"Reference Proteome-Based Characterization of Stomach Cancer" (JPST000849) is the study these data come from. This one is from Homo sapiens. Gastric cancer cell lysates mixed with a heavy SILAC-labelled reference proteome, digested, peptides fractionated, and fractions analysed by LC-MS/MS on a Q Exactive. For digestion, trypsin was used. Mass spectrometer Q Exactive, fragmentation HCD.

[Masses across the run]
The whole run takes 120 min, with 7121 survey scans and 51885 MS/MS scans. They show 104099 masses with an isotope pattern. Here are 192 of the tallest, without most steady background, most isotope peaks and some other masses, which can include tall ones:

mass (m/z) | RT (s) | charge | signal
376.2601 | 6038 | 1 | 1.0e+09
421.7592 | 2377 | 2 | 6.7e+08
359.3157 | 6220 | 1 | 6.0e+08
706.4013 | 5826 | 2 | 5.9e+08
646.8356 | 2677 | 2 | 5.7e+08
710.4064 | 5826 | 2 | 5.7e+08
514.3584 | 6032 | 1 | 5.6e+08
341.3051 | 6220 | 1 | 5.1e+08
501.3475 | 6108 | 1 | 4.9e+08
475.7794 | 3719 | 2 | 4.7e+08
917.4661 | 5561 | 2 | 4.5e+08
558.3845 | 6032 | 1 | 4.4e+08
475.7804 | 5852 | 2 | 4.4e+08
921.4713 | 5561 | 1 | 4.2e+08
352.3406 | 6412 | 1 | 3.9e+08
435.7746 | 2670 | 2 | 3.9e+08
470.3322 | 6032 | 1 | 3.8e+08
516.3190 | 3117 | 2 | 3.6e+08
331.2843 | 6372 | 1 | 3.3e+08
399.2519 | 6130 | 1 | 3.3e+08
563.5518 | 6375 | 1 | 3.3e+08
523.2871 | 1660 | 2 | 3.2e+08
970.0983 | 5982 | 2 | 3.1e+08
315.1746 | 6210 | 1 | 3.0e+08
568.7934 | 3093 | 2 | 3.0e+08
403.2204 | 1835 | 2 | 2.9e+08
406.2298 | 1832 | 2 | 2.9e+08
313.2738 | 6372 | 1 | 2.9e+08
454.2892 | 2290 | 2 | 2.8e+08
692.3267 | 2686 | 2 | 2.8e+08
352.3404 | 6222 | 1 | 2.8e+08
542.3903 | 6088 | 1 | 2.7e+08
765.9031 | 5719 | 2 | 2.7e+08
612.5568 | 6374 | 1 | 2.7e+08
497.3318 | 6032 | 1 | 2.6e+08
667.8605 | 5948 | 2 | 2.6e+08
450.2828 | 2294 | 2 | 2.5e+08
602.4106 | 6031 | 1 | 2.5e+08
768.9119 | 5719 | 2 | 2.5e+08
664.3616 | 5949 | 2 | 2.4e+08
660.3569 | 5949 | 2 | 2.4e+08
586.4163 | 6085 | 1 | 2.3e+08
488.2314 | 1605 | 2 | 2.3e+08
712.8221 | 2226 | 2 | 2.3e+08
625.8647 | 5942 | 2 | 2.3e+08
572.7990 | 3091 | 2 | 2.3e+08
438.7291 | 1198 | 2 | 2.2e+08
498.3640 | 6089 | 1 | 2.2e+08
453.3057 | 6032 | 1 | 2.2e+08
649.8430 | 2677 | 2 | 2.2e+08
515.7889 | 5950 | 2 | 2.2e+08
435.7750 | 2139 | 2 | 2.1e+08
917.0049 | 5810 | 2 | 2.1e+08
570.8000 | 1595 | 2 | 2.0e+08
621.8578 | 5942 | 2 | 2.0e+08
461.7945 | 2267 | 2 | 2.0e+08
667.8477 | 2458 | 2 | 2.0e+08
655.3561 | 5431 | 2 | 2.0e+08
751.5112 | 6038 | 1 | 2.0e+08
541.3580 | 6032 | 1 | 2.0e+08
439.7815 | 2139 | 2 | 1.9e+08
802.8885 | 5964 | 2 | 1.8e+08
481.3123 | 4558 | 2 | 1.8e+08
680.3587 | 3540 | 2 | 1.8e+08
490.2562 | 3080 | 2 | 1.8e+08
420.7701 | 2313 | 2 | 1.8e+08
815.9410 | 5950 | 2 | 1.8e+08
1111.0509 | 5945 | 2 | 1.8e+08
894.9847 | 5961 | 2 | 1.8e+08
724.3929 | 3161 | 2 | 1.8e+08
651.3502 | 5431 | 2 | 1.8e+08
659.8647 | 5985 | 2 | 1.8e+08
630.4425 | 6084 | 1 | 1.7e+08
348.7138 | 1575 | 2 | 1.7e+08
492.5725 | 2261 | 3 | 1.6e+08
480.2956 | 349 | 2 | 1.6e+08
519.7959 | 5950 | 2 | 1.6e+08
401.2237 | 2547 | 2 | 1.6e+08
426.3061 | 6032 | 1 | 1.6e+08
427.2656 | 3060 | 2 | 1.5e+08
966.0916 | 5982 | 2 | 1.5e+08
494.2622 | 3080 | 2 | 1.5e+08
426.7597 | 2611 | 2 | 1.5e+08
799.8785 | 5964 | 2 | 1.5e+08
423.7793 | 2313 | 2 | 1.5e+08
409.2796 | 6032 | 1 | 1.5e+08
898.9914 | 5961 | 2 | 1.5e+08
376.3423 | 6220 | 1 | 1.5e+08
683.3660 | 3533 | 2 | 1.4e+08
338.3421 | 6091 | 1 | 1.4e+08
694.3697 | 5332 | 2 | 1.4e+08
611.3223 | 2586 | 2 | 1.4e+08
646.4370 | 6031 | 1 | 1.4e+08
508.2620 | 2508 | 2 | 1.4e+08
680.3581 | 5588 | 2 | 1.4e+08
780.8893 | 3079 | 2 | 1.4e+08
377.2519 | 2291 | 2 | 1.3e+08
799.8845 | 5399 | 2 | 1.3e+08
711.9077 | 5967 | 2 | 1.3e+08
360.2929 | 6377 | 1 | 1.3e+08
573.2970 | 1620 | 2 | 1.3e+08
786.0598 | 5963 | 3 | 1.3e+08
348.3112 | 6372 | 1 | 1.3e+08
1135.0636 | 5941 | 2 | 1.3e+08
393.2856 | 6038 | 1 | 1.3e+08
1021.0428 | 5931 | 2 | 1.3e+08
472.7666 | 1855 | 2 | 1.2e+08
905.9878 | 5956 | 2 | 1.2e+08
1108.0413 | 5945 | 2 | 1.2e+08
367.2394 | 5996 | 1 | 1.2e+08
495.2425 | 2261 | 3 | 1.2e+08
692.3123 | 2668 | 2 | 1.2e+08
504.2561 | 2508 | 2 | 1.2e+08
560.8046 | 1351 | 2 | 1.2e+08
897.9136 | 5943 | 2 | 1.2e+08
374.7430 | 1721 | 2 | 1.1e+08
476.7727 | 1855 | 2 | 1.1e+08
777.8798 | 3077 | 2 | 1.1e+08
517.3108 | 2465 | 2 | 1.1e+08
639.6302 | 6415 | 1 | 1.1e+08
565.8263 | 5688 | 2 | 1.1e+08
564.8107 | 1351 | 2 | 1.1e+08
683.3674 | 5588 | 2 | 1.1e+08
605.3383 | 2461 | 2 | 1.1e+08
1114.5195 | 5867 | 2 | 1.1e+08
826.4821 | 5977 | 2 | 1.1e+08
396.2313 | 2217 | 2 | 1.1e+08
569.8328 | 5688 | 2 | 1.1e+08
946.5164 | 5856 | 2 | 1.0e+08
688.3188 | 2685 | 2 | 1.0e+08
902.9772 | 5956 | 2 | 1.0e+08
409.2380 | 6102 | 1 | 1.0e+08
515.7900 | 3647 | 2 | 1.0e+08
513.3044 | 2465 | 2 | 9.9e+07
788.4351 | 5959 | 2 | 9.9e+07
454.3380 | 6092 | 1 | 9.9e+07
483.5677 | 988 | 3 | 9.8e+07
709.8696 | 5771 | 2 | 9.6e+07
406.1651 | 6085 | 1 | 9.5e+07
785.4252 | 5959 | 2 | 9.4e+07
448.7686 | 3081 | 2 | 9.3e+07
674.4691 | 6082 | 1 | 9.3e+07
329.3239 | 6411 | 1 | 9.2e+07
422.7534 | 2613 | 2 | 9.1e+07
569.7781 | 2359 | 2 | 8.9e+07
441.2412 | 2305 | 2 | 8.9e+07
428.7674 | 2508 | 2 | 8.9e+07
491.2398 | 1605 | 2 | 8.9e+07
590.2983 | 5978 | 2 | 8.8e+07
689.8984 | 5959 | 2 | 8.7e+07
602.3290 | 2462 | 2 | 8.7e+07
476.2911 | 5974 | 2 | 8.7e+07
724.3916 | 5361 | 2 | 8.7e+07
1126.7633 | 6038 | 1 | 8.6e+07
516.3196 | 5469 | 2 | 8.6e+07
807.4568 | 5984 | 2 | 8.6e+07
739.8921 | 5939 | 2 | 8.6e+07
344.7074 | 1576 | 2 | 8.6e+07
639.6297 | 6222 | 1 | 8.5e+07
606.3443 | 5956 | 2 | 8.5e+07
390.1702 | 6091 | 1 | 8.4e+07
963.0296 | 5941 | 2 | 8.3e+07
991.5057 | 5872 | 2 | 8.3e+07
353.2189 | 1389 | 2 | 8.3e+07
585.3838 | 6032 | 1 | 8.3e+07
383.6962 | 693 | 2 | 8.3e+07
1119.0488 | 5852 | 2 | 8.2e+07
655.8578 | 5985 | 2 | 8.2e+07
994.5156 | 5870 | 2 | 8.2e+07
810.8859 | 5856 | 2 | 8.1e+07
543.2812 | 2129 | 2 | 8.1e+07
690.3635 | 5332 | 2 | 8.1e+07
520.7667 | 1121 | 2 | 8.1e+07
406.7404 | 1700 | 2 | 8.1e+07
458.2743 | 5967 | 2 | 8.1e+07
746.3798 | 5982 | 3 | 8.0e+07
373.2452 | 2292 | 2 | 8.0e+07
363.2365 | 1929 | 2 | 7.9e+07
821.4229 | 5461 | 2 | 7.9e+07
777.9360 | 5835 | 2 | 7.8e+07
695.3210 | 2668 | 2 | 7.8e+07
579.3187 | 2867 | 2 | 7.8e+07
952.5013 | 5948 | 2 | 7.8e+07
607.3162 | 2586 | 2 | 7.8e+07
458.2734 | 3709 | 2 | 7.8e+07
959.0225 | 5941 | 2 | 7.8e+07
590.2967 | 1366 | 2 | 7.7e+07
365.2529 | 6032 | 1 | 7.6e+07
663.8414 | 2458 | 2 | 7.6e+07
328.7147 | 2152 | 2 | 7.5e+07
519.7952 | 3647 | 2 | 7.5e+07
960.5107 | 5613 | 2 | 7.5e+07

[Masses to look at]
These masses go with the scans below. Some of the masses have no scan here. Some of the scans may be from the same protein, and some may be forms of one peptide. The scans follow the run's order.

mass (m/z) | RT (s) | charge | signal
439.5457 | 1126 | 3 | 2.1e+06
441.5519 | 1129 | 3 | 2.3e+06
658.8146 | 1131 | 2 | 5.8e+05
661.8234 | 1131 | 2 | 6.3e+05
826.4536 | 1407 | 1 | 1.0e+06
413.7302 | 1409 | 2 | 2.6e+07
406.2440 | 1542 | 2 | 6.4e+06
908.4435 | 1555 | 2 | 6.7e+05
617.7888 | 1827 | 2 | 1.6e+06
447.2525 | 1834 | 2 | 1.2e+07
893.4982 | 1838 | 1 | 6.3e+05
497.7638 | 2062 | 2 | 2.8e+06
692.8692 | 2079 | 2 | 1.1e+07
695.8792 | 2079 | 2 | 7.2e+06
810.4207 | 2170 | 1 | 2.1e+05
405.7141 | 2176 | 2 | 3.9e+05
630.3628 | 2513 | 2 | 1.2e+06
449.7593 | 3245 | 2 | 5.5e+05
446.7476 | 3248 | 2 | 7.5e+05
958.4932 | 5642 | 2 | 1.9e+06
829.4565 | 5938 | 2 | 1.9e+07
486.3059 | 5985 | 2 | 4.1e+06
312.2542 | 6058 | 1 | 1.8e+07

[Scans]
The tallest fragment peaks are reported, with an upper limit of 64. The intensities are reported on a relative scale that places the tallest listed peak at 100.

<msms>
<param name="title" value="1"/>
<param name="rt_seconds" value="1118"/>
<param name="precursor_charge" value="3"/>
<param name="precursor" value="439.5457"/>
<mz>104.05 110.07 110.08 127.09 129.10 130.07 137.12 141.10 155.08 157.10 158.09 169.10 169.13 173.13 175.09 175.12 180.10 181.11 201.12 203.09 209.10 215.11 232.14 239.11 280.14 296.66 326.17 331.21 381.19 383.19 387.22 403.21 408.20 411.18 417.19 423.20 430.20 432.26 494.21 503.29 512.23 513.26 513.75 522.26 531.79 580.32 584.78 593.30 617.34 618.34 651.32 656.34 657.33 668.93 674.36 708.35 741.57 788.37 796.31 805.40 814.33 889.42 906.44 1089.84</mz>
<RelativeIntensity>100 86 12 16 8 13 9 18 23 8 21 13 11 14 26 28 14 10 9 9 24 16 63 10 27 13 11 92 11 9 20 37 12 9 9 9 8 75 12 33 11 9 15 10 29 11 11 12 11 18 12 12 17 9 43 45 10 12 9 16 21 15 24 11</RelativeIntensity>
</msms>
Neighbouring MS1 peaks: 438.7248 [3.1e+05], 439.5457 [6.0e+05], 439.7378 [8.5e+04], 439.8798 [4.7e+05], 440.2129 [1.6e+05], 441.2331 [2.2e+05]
Explained peaks:
104.05 M immonium
110.07 H immonium
129.10 int(VG-CO)
157.10 int(VG)
158.09 y1-NH3
173.13 int(TV-CO)
175.09 a2
175.12 y1
181.11 int(AH-CO)
201.12 int(TV)
203.09 b2
209.10 int(AH)
215.11 y2-NH3
232.14 y2
239.11 int(HT)
280.14 int(AAH)
331.21 y3
381.19 int(AAHT)
403.21 y8^2
411.18 b4
432.26 y4
494.21 b5-H2O
503.29 y5
512.23 b5
513.26 y10-H2O^2
513.75 y10-NH3^2
522.26 y10^2
584.78 y12-NH3^2
593.30 y12^2
617.34 y6
656.34 y7-H2O
657.33 y7-NH3
674.36 y7
788.37 y8-NH3
805.40 y8
814.33 b8
889.42 y9-NH3
906.44 y9
Assignment: MAAHTMGNATVGR
Chance of being right: 0.99
From: Lamina-associated polypeptide 2, isoform alpha (TMPO, P42166)

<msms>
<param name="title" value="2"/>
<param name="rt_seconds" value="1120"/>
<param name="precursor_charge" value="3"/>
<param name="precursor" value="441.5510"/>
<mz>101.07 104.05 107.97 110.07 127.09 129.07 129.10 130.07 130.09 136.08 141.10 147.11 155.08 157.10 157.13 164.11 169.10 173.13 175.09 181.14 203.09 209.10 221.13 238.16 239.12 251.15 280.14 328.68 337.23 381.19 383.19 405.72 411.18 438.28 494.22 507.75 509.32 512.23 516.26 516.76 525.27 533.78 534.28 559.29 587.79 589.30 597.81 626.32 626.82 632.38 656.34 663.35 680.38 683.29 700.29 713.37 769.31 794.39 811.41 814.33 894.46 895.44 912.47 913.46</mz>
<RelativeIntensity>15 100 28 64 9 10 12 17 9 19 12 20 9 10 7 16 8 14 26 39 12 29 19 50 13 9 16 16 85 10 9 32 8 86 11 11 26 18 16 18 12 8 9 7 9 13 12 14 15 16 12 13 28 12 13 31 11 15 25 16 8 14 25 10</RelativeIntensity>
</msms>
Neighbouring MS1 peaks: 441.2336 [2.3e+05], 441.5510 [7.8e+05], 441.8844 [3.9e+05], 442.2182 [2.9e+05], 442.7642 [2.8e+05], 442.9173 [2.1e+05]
Relative to scan 1, this peptide measures about 6.02 Da heavier. Shared peaks include that scan's b2, b4, b5 and b8. Shifted by that mass: that scan's y1 to 181.14, y2 to 238.16, y3 to 337.23, y4 to 438.28, y5 to 509.32.
Explained peaks:
104.05 M immonium
110.07 H immonium
129.10 int(VG-CO)
157.10 int(VG)
164.11 y1-NH3
175.09 a2
181.14 y1
203.09 b2
209.10 int(AH)
221.13 y2-NH3
238.16 y2
239.12 int(HT)
280.14 int(AAH)
337.23 y3
381.19 int(AAHT)
383.19 a4
411.18 b4
438.28 y4
494.22 b5-H2O
509.32 y5
512.23 b5
516.26 y10-H2O^2
516.76 y10-NH3^2
525.27 y10^2
587.79 y12-NH3^2
663.35 y7-NH3
680.38 y7
700.29 b7
794.39 y8-NH3
811.41 y8
814.33 b8
894.46 y9-H2O
895.44 y9-NH3
912.47 y9
Assignment: MAAHTMGNATVGR[+6.0201]
Chance of being right: 0.99
From: Lamina-associated polypeptide 2, isoform alpha (TMPO, P42166)

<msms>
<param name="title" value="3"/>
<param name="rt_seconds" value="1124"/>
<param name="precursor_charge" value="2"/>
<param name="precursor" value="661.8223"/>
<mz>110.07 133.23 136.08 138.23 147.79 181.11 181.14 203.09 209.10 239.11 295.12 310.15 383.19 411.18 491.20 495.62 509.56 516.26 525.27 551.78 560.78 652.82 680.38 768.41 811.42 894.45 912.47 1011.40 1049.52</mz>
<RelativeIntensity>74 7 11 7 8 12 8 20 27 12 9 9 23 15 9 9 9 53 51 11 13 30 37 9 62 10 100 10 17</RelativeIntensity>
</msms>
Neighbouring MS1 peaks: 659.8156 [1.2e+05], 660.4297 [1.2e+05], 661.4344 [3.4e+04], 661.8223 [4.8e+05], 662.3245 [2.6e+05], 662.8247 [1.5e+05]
Same neutral mass as scan 2, in a different charge state and at about the same time. Shared peaks include scan 2's b2, b4, y1, y7, y8, y9 and y10^2.
Explained peaks:
110.07 H immonium
181.11 int(AH-CO)
181.14 y1
203.09 b2
209.10 int(AH)
239.11 int(HT)
310.15 int(AHT)
383.19 a4
411.18 b4
516.26 y10-H2O^2
525.27 y10^2
551.78 y11-H2O^2
560.78 y11^2
652.82 prec-H2O^2
680.38 y7
811.42 y8
894.45 y9-H2O
912.47 y9
1049.52 y10
Assignment: MAAHTMGNATVGR[+6.0201]
Chance of being right: 0.99
From: Lamina-associated polypeptide 2, isoform alpha (TMPO, P42166)

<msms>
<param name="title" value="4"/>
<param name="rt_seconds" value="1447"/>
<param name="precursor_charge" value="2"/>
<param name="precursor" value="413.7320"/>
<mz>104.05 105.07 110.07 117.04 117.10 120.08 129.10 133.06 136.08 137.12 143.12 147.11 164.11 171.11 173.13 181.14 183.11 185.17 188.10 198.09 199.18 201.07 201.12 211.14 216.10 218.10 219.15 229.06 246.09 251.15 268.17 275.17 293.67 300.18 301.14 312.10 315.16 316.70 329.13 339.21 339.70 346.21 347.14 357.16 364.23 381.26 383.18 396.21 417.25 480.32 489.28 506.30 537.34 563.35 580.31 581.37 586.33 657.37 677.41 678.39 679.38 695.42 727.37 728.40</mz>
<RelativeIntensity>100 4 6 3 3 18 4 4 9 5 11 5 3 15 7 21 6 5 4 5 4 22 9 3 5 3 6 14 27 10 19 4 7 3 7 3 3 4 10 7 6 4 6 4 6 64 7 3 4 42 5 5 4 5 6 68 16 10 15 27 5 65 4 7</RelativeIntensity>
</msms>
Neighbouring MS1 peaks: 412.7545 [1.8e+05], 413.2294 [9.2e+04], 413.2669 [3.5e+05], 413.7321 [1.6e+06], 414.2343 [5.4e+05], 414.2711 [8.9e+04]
Explained peaks:
104.05 M immonium
164.11 y1-NH3
173.13 int(TV-CO)
181.14 y1
183.11 int(TV-H2O)
188.10 int(NT-CO)
198.09 int(NT-H2O)
201.12 int(TV)
216.10 int(NT)
218.10 a2
229.06 b2-NH3
246.09 b2
251.15 y2-NH3
268.17 y2
329.13 b3-H2O
339.21 y6-H2O^2
339.70 y6-NH3^2
347.14 b3
364.23 y3-NH3
381.26 y3
480.32 y4
581.37 y5
677.41 y6-H2O
678.39 y6-NH3
695.42 y6
Assignment: MNTVLSR[+6.0201]
Chance of being right: 0.99
From: Signal peptidase complex subunit 3 (SPCS3, P61009)

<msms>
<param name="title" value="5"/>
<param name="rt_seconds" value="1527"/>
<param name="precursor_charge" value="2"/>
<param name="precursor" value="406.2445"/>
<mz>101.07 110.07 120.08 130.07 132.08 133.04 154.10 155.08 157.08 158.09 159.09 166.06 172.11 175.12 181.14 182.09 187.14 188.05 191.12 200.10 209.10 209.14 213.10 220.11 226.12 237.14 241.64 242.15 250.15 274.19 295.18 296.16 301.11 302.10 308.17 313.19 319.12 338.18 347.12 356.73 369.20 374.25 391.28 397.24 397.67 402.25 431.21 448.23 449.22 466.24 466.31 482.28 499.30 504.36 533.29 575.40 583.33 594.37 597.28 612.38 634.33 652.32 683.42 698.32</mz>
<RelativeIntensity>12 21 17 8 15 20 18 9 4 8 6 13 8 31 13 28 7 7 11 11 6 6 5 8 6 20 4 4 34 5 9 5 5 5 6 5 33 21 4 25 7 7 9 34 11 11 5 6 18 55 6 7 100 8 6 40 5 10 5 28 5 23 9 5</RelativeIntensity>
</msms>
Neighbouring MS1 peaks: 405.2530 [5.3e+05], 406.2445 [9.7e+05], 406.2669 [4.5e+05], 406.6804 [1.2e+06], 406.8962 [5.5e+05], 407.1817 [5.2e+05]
Explained peaks:
101.07 a1
158.09 y1-NH3
172.11 a2
175.12 y1
182.09 b2-H2O
200.10 b2
241.64 y4-NH3^2
250.15 y4^2
274.19 y2
295.18 b3-H2O
296.16 b3-NH3
313.19 b3
397.24 prec-H2O^2
402.25 y3
482.28 y4-NH3
499.30 y4
612.38 y5
683.42 y6
Assignment: QALPQVR
Chance of being right: 0.99
From: Copine-1 (CPNE1, Q99829)

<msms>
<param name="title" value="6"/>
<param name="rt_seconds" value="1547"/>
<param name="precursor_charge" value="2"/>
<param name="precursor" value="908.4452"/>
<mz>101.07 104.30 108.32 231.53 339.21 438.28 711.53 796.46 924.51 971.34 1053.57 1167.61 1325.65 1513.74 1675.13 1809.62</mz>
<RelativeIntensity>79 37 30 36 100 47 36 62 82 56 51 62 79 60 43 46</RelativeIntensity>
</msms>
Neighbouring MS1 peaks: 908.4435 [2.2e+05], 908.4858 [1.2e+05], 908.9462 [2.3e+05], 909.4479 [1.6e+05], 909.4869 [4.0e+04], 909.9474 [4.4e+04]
Explained peaks:
101.07 Q immonium
339.21 y3
438.28 y4
796.46 y8
924.51 y9
1053.57 y10
1167.61 y11
1325.65 y13
1513.74 y15
Assignment: SSQTSGTNEQSSAIVSAR[+6.0201]
Chance of being right: 0.90
From: General vesicular transport factor p115 (USO1, O60763)

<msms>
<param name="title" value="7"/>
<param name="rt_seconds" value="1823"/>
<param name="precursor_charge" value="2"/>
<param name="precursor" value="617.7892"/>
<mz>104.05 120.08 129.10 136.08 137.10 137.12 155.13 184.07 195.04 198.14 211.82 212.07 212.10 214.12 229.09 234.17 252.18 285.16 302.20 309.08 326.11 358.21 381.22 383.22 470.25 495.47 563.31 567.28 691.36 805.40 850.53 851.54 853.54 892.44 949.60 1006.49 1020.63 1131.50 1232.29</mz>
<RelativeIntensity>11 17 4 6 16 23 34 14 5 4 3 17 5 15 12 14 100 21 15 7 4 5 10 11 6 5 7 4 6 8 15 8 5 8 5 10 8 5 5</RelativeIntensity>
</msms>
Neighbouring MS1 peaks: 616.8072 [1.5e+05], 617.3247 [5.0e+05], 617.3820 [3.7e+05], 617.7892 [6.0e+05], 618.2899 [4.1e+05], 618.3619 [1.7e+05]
Explained peaks:
120.08 F immonium
137.12 y1-H2O
155.13 y1
212.07 b2-NH3
229.09 b2
302.20 y2
326.11 b3-NH3
563.31 y4
691.36 y5
805.40 y6
892.44 y7
1006.49 y8
Assignment: NNNSNQNFFK[+8.0142]
Chance of being right: 0.99
From: General vesicular transport factor p115 (USO1, O60763)

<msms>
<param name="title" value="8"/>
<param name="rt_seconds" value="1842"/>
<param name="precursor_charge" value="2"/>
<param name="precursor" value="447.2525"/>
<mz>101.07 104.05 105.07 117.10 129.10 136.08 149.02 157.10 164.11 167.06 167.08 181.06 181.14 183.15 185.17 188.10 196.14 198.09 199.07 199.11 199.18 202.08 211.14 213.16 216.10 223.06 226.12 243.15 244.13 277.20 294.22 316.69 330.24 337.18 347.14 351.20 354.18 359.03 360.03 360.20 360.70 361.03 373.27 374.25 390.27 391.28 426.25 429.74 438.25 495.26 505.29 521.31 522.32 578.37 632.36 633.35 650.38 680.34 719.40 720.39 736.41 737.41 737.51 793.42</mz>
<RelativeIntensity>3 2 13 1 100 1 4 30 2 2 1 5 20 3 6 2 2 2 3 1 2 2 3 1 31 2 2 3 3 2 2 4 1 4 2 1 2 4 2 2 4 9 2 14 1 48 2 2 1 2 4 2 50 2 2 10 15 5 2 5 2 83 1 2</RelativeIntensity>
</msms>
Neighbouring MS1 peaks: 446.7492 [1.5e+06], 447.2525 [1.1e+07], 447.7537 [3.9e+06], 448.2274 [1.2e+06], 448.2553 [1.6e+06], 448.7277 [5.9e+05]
Explained peaks:
101.07 Q immonium
104.05 M immonium
129.10 a2
157.10 b2
164.11 y1-NH3
181.14 y1
183.15 int(PL-CO)
188.10 int(SQ-CO)
198.09 int(SQ-H2O)
211.14 int(PL)
216.10 int(SQ)
226.12 b3-H2O
244.13 b3
277.20 y2-NH3
294.22 y2
347.14 int(SQM)
354.18 b4-H2O
360.20 y6-H2O^2
360.70 y6-NH3^2
373.27 y3-H2O
374.25 y3-NH3
391.28 y3
438.25 prec-H2O^2
505.29 y4-NH3
522.32 y4
633.35 y5-NH3
650.38 y5
719.40 y6-H2O
720.39 y6-NH3
737.41 y6
Assignment: GVSQMPLR[+6.0201]
Chance of being right: 0.99
From: Bifunctional purine biosynthesis protein ATIC (ATIC, P31939)

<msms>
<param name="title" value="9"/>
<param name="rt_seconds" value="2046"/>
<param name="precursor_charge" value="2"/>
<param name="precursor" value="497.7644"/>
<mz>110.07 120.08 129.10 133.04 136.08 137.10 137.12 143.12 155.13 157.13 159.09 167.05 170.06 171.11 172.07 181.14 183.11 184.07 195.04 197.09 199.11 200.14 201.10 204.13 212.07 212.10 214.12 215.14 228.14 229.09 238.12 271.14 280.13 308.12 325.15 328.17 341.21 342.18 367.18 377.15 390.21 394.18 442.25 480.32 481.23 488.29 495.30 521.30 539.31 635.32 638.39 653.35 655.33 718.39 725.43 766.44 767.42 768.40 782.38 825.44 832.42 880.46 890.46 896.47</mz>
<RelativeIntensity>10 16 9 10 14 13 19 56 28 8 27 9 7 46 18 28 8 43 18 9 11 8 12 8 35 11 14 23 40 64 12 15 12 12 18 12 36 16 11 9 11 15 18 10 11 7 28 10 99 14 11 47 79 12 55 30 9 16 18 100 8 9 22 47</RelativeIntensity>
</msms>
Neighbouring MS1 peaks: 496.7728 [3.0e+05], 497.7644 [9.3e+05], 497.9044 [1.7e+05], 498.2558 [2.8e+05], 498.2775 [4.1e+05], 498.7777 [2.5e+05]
Explained peaks:
137.12 y1-H2O
155.13 y1
159.09 W immonium
201.10 a2
212.07 b2-NH3
229.09 b2
325.15 b3-NH3
341.21 y2
342.18 b3
442.25 y3
521.30 y4-H2O
539.31 y4
653.35 y5
766.44 y6
Assignment: NNLNPTWK[+8.0142]
Chance of being right: 0.99
From: Copine-1 (CPNE1, Q99829)

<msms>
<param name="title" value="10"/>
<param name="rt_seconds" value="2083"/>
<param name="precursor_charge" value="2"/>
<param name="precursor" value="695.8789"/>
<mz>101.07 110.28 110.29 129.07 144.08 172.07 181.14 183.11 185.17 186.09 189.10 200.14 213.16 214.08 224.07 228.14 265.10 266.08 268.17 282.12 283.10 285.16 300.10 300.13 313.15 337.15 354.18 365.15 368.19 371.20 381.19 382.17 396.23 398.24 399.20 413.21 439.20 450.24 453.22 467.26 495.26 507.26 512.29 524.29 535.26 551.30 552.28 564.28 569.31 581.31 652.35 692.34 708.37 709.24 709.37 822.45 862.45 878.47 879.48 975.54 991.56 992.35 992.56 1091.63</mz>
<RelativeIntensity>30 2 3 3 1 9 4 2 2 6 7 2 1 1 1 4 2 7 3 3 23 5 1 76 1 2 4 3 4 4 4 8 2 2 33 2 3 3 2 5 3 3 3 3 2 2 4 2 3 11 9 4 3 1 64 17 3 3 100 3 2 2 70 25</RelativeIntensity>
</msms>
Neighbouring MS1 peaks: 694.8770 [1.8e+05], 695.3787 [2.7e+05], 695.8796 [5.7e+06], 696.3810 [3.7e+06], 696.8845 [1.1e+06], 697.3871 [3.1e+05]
Explained peaks:
101.07 Q immonium
129.07 int(GA)
144.08 a2
172.07 b2
181.14 y1
185.17 int(VI-CO)
186.09 int(GQ)
200.14 int(QV-CO)
213.16 int(VI)
228.14 int(QV)
268.17 y2
282.12 b3-H2O
283.10 b3-NH3
285.16 int(GQV)
300.13 b3
371.20 a4
381.19 b4-H2O
382.17 b4-NH3
396.23 y3
399.20 b4
495.26 b5-NH3
507.26 y4-NH3
512.29 b5
524.29 y4
551.30 b6-H2O
552.28 b6-NH3
564.28 y5-NH3
569.31 b6
581.31 y5
652.35 y6
692.34 y7-NH3
709.37 y7
822.45 y8
862.45 y9-NH3
879.48 y9
975.54 y10-NH3
992.56 y10
1091.63 y11
Assignment: NGQVIGIGAGQQSR[+6.0201]
Chance of being right: 0.99
From: Bifunctional purine biosynthesis protein ATIC (ATIC, P31939)

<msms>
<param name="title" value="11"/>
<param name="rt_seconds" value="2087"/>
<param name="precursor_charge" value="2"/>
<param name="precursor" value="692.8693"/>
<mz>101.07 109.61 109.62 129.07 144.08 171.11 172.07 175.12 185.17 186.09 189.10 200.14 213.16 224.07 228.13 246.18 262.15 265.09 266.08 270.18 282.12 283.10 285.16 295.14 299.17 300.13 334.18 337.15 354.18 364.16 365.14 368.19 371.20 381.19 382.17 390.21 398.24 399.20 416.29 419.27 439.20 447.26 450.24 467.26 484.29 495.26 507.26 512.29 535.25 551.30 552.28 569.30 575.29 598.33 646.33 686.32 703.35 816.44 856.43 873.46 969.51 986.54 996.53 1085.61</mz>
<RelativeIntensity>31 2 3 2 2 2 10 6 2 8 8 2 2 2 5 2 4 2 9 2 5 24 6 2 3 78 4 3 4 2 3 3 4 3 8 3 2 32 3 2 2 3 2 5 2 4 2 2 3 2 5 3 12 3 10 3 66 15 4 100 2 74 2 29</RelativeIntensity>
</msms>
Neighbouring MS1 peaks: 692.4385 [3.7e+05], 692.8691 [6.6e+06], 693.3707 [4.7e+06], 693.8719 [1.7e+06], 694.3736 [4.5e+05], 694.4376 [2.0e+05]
Compared with scan 10, the neutral mass is about 6.02 Da lighter. Shared peaks include that scan's b2, b3, b4, b5 and b6. Shifted by that mass: that scan's y1 to 175.12, y2 to 262.15, y3 to 390.21, y5 to 575.29, y6 to 646.33.
Explained peaks:
101.07 Q immonium
129.07 int(GA)
144.08 a2
171.11 int(IG)
172.07 b2
175.12 y1
185.17 int(VI-CO)
186.09 int(GQ)
200.14 int(QV-CO)
213.16 int(VI)
228.13 int(QV)
262.15 y2
282.12 b3-H2O
283.10 b3-NH3
285.16 int(GQV)
299.17 int(GIGA)
300.13 b3
371.20 a4
381.19 b4-H2O
382.17 b4-NH3
390.21 y3
398.24 int(GQVI)
399.20 b4
484.29 a5
495.26 b5-NH3
512.29 b5
551.30 b6-H2O
552.28 b6-NH3
569.30 b6
575.29 y5
598.33 y12-H2O^2
646.33 y6
686.32 y7-NH3
703.35 y7
816.44 y8
856.43 y9-NH3
873.46 y9
969.51 y10-NH3
986.54 y10
1085.61 y11
Assignment: NGQVIGIGAGQQSR
Chance of being right: 0.99
From: Bifunctional purine biosynthesis protein ATIC (ATIC, P31939)

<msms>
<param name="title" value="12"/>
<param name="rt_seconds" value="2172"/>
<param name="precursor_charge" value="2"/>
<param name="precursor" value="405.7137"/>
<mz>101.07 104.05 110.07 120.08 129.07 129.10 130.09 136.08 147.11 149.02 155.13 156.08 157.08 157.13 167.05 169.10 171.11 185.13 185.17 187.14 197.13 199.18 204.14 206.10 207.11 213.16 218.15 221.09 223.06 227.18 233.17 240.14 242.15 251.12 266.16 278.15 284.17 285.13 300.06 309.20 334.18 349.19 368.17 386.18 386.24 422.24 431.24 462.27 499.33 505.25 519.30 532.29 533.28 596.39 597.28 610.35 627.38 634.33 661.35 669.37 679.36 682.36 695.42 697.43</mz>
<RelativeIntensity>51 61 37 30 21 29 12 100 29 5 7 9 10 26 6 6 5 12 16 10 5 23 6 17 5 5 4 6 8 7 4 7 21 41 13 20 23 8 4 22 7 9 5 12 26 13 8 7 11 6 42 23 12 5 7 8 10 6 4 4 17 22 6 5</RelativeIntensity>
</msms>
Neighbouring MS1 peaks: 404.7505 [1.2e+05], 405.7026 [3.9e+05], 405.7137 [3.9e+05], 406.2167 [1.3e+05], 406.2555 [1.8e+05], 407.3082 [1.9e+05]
Explained peaks:
101.07 a2
104.05 M immonium
129.07 b2
129.10 y1-H2O
130.09 y1-NH3
136.08 Y immonium
147.11 y1
242.15 int(GLA)
278.15 y2
334.18 int(YGL)
349.19 y3
462.27 y4
519.30 y5
682.36 y6
Assignment: GAYGLAMK
Chance of being right: 0.99
From: Tensin-3 (TNS3, Q68CZ2) (or a close relative)

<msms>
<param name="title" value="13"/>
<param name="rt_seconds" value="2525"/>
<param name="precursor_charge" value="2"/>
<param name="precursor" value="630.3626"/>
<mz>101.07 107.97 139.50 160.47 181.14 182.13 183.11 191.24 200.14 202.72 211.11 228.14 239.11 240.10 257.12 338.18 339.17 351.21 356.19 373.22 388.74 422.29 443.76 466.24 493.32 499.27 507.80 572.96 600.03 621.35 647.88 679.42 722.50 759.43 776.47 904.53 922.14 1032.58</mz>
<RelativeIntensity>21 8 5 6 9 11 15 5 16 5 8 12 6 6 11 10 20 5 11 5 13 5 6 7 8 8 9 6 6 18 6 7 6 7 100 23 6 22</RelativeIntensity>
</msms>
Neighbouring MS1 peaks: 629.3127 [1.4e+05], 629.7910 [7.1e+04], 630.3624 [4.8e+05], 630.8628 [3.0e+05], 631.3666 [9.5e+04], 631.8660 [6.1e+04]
Explained peaks:
101.07 a1
181.14 y1
200.14 a2
211.11 b2-NH3
228.14 b2
257.12 int(QQ)
338.18 b3-H2O
339.17 b3-NH3
356.19 b3
388.74 y7^2
443.76 y8-H2O^2
466.24 b4-H2O
493.32 y4
507.80 y9-H2O^2
621.35 prec-H2O^2
679.42 y6
776.47 y7
904.53 y8
Assignment: QVQQPSVAQLR[+6.0201]
Chance of being right: 0.99
From: Pre-mRNA-splicing regulator WTAP (WTAP, Q15007)

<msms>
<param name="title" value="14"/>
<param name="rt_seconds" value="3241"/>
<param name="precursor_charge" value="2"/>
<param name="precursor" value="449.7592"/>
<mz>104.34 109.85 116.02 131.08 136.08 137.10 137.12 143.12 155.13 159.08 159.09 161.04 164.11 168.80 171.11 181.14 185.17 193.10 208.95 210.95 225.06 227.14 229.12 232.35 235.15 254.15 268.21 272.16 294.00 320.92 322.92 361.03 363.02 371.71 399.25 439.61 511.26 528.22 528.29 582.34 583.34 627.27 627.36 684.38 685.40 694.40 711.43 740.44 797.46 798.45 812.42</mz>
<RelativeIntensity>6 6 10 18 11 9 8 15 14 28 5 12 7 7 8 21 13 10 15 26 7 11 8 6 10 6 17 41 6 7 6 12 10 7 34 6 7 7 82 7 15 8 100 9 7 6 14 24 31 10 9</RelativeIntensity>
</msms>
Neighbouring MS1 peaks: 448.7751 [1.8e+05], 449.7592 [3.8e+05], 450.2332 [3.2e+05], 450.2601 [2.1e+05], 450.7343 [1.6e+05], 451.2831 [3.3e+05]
Explained peaks:
131.08 a2
143.12 int(GL-CO)
159.08 b2
164.11 y1-NH3
171.11 int(GL)
181.14 y1
229.12 int(VE)
235.15 y2-NH3
254.15 b3-H2O
272.16 b3
399.25 y3
511.26 y4-NH3
528.29 y4
627.36 y5
740.44 y6
797.46 y7
Assignment: TGLVEFAR[+6.0201]
Chance of being right: 0.99
From: Bifunctional purine biosynthesis protein ATIC (ATIC, P31939)

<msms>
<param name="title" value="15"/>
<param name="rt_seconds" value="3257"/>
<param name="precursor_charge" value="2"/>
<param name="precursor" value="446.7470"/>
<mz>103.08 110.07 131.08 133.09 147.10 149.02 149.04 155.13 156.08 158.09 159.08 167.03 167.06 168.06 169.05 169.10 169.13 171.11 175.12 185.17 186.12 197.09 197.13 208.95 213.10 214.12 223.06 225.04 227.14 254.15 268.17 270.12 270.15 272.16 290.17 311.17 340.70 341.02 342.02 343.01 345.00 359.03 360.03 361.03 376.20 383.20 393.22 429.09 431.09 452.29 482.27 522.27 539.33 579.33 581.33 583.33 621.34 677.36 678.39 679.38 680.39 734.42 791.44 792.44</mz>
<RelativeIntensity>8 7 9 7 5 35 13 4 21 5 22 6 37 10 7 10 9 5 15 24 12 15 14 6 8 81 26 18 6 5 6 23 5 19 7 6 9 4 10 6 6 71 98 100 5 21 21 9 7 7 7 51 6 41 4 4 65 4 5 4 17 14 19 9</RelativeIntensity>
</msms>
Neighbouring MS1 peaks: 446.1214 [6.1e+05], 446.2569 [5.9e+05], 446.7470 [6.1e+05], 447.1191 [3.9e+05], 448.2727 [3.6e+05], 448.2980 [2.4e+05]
Relative to scan 14, this peptide measures about 6.02 Da lighter. Shared peaks include that scan's b2 and b3. Moved by the same mass: that scan's y1 to 175.12, y3 to 393.22, y4 to 522.27, y5 to 621.34, y6 to 734.42.
Explained peaks:
131.08 a2
158.09 y1-NH3
159.08 b2
175.12 y1
254.15 b3-H2O
272.16 b3
311.17 y5^2
376.20 y3-NH3
393.22 y3
522.27 y4
621.34 y5
734.42 y6
791.44 y7
Assignment: TGLVEFAR
Chance of being right: 0.99
From: Bifunctional purine biosynthesis protein ATIC (ATIC, P31939)

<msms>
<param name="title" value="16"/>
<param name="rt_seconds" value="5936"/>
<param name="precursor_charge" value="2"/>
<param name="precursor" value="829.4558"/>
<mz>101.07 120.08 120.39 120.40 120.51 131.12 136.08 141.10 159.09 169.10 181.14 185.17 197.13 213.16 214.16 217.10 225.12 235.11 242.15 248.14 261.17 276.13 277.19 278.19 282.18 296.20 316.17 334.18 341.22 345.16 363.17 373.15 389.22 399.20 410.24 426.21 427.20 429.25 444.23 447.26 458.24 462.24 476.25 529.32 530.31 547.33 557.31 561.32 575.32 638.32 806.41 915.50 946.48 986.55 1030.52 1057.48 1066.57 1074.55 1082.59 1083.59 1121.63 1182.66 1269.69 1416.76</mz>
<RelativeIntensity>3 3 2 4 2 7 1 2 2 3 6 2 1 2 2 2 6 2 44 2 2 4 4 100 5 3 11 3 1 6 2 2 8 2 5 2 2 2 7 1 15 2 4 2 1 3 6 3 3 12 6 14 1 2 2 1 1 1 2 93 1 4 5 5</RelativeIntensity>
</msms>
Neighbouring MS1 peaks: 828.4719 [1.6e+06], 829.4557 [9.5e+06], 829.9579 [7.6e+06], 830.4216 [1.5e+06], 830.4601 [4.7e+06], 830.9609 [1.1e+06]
Explained peaks:
101.07 Q immonium
120.08 F immonium
141.10 int(PA-CO)
169.10 int(PA)
181.14 y1
197.13 int(VP)
214.16 a2
217.10 int(FS-H2O)
225.12 b2-NH3
235.11 int(FS)
242.15 b2
248.14 int(QF-CO)
261.17 y2-NH3
276.13 int(QF)
278.19 y2
316.17 int(FSV-H2O)
334.18 int(FSV)
345.16 int(QFS-H2O)
363.17 int(QFS)
389.22 b3
458.24 b4-H2O
462.24 int(QFSV)
476.25 b4
547.33 a5
557.31 b5-H2O
575.32 b5
638.32 int(PPSQLD)
915.50 y8
986.55 y9
1066.57 y10-NH3
1083.59 y10
1182.66 y11
1269.69 y12
1416.76 y13
Assignment: IQFSVPAPPSQLDPR[+6.0201]
Chance of being right: 0.99
From: Protein phosphatase 1 regulatory subunit 1B (PPP1R1B, Q9UD71)

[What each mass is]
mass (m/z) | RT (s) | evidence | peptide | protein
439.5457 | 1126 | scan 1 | MAAHTMGNATVGR | TMPO
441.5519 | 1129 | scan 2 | MAAHTMGNATVGR[+6.0201] | TMPO
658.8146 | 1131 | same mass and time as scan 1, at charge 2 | MAAHTMGNATVGR | TMPO
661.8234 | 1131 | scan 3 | MAAHTMGNATVGR[+6.0201] | TMPO
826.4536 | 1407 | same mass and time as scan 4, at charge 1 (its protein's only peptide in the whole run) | MNTVLSR[+6.0201] | SPCS3 (rests on one peptide)
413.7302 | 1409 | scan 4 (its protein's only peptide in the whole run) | MNTVLSR[+6.0201] | SPCS3 (rests on one peptide)
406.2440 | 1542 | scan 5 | QALPQVR | CPNE1
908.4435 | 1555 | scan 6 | SSQTSGTNEQSSAIVSAR[+6.0201] | USO1
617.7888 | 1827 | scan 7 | NNNSNQNFFK[+8.0142] | USO1
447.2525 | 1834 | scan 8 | GVSQMPLR[+6.0201] | ATIC
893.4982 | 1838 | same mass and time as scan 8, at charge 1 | GVSQMPLR[+6.0201] | ATIC
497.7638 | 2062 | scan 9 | NNLNPTWK[+8.0142] | CPNE1
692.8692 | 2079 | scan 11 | NGQVIGIGAGQQSR | ATIC
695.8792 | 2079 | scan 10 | NGQVIGIGAGQQSR[+6.0201] | ATIC
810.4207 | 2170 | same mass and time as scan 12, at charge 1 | GAYGLAMK | TNS3 (or a close relative)
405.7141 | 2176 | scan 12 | GAYGLAMK | TNS3 (or a close relative)
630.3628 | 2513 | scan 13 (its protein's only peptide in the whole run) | QVQQPSVAQLR[+6.0201] | WTAP (rests on one peptide)
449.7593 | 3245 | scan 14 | TGLVEFAR[+6.0201] | ATIC
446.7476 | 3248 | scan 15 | TGLVEFAR | ATIC
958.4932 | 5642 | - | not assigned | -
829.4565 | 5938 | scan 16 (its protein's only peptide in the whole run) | IQFSVPAPPSQLDPR[+6.0201] | PPP1R1B (rests on one peptide)
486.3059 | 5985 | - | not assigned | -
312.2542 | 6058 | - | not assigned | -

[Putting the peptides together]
- Scans 5 and 9: 2 peptides of Copine-1 (CPNE1, Q99829). These scans cover residues 183-190 and 378-384 of its 537 residues.
- Scans 6 and 7: 2 peptides of General vesicular transport factor p115 (USO1, O60763). These scans cover residues 242-251 and 765-782 of its 962 residues.
- Scans 8, 10, 11, 14 and 15: 3 peptides of Bifunctional purine biosynthesis protein ATIC (ATIC, P31939). These scans cover residues 15-22, 200-207 and 438-451 of its 592 residues.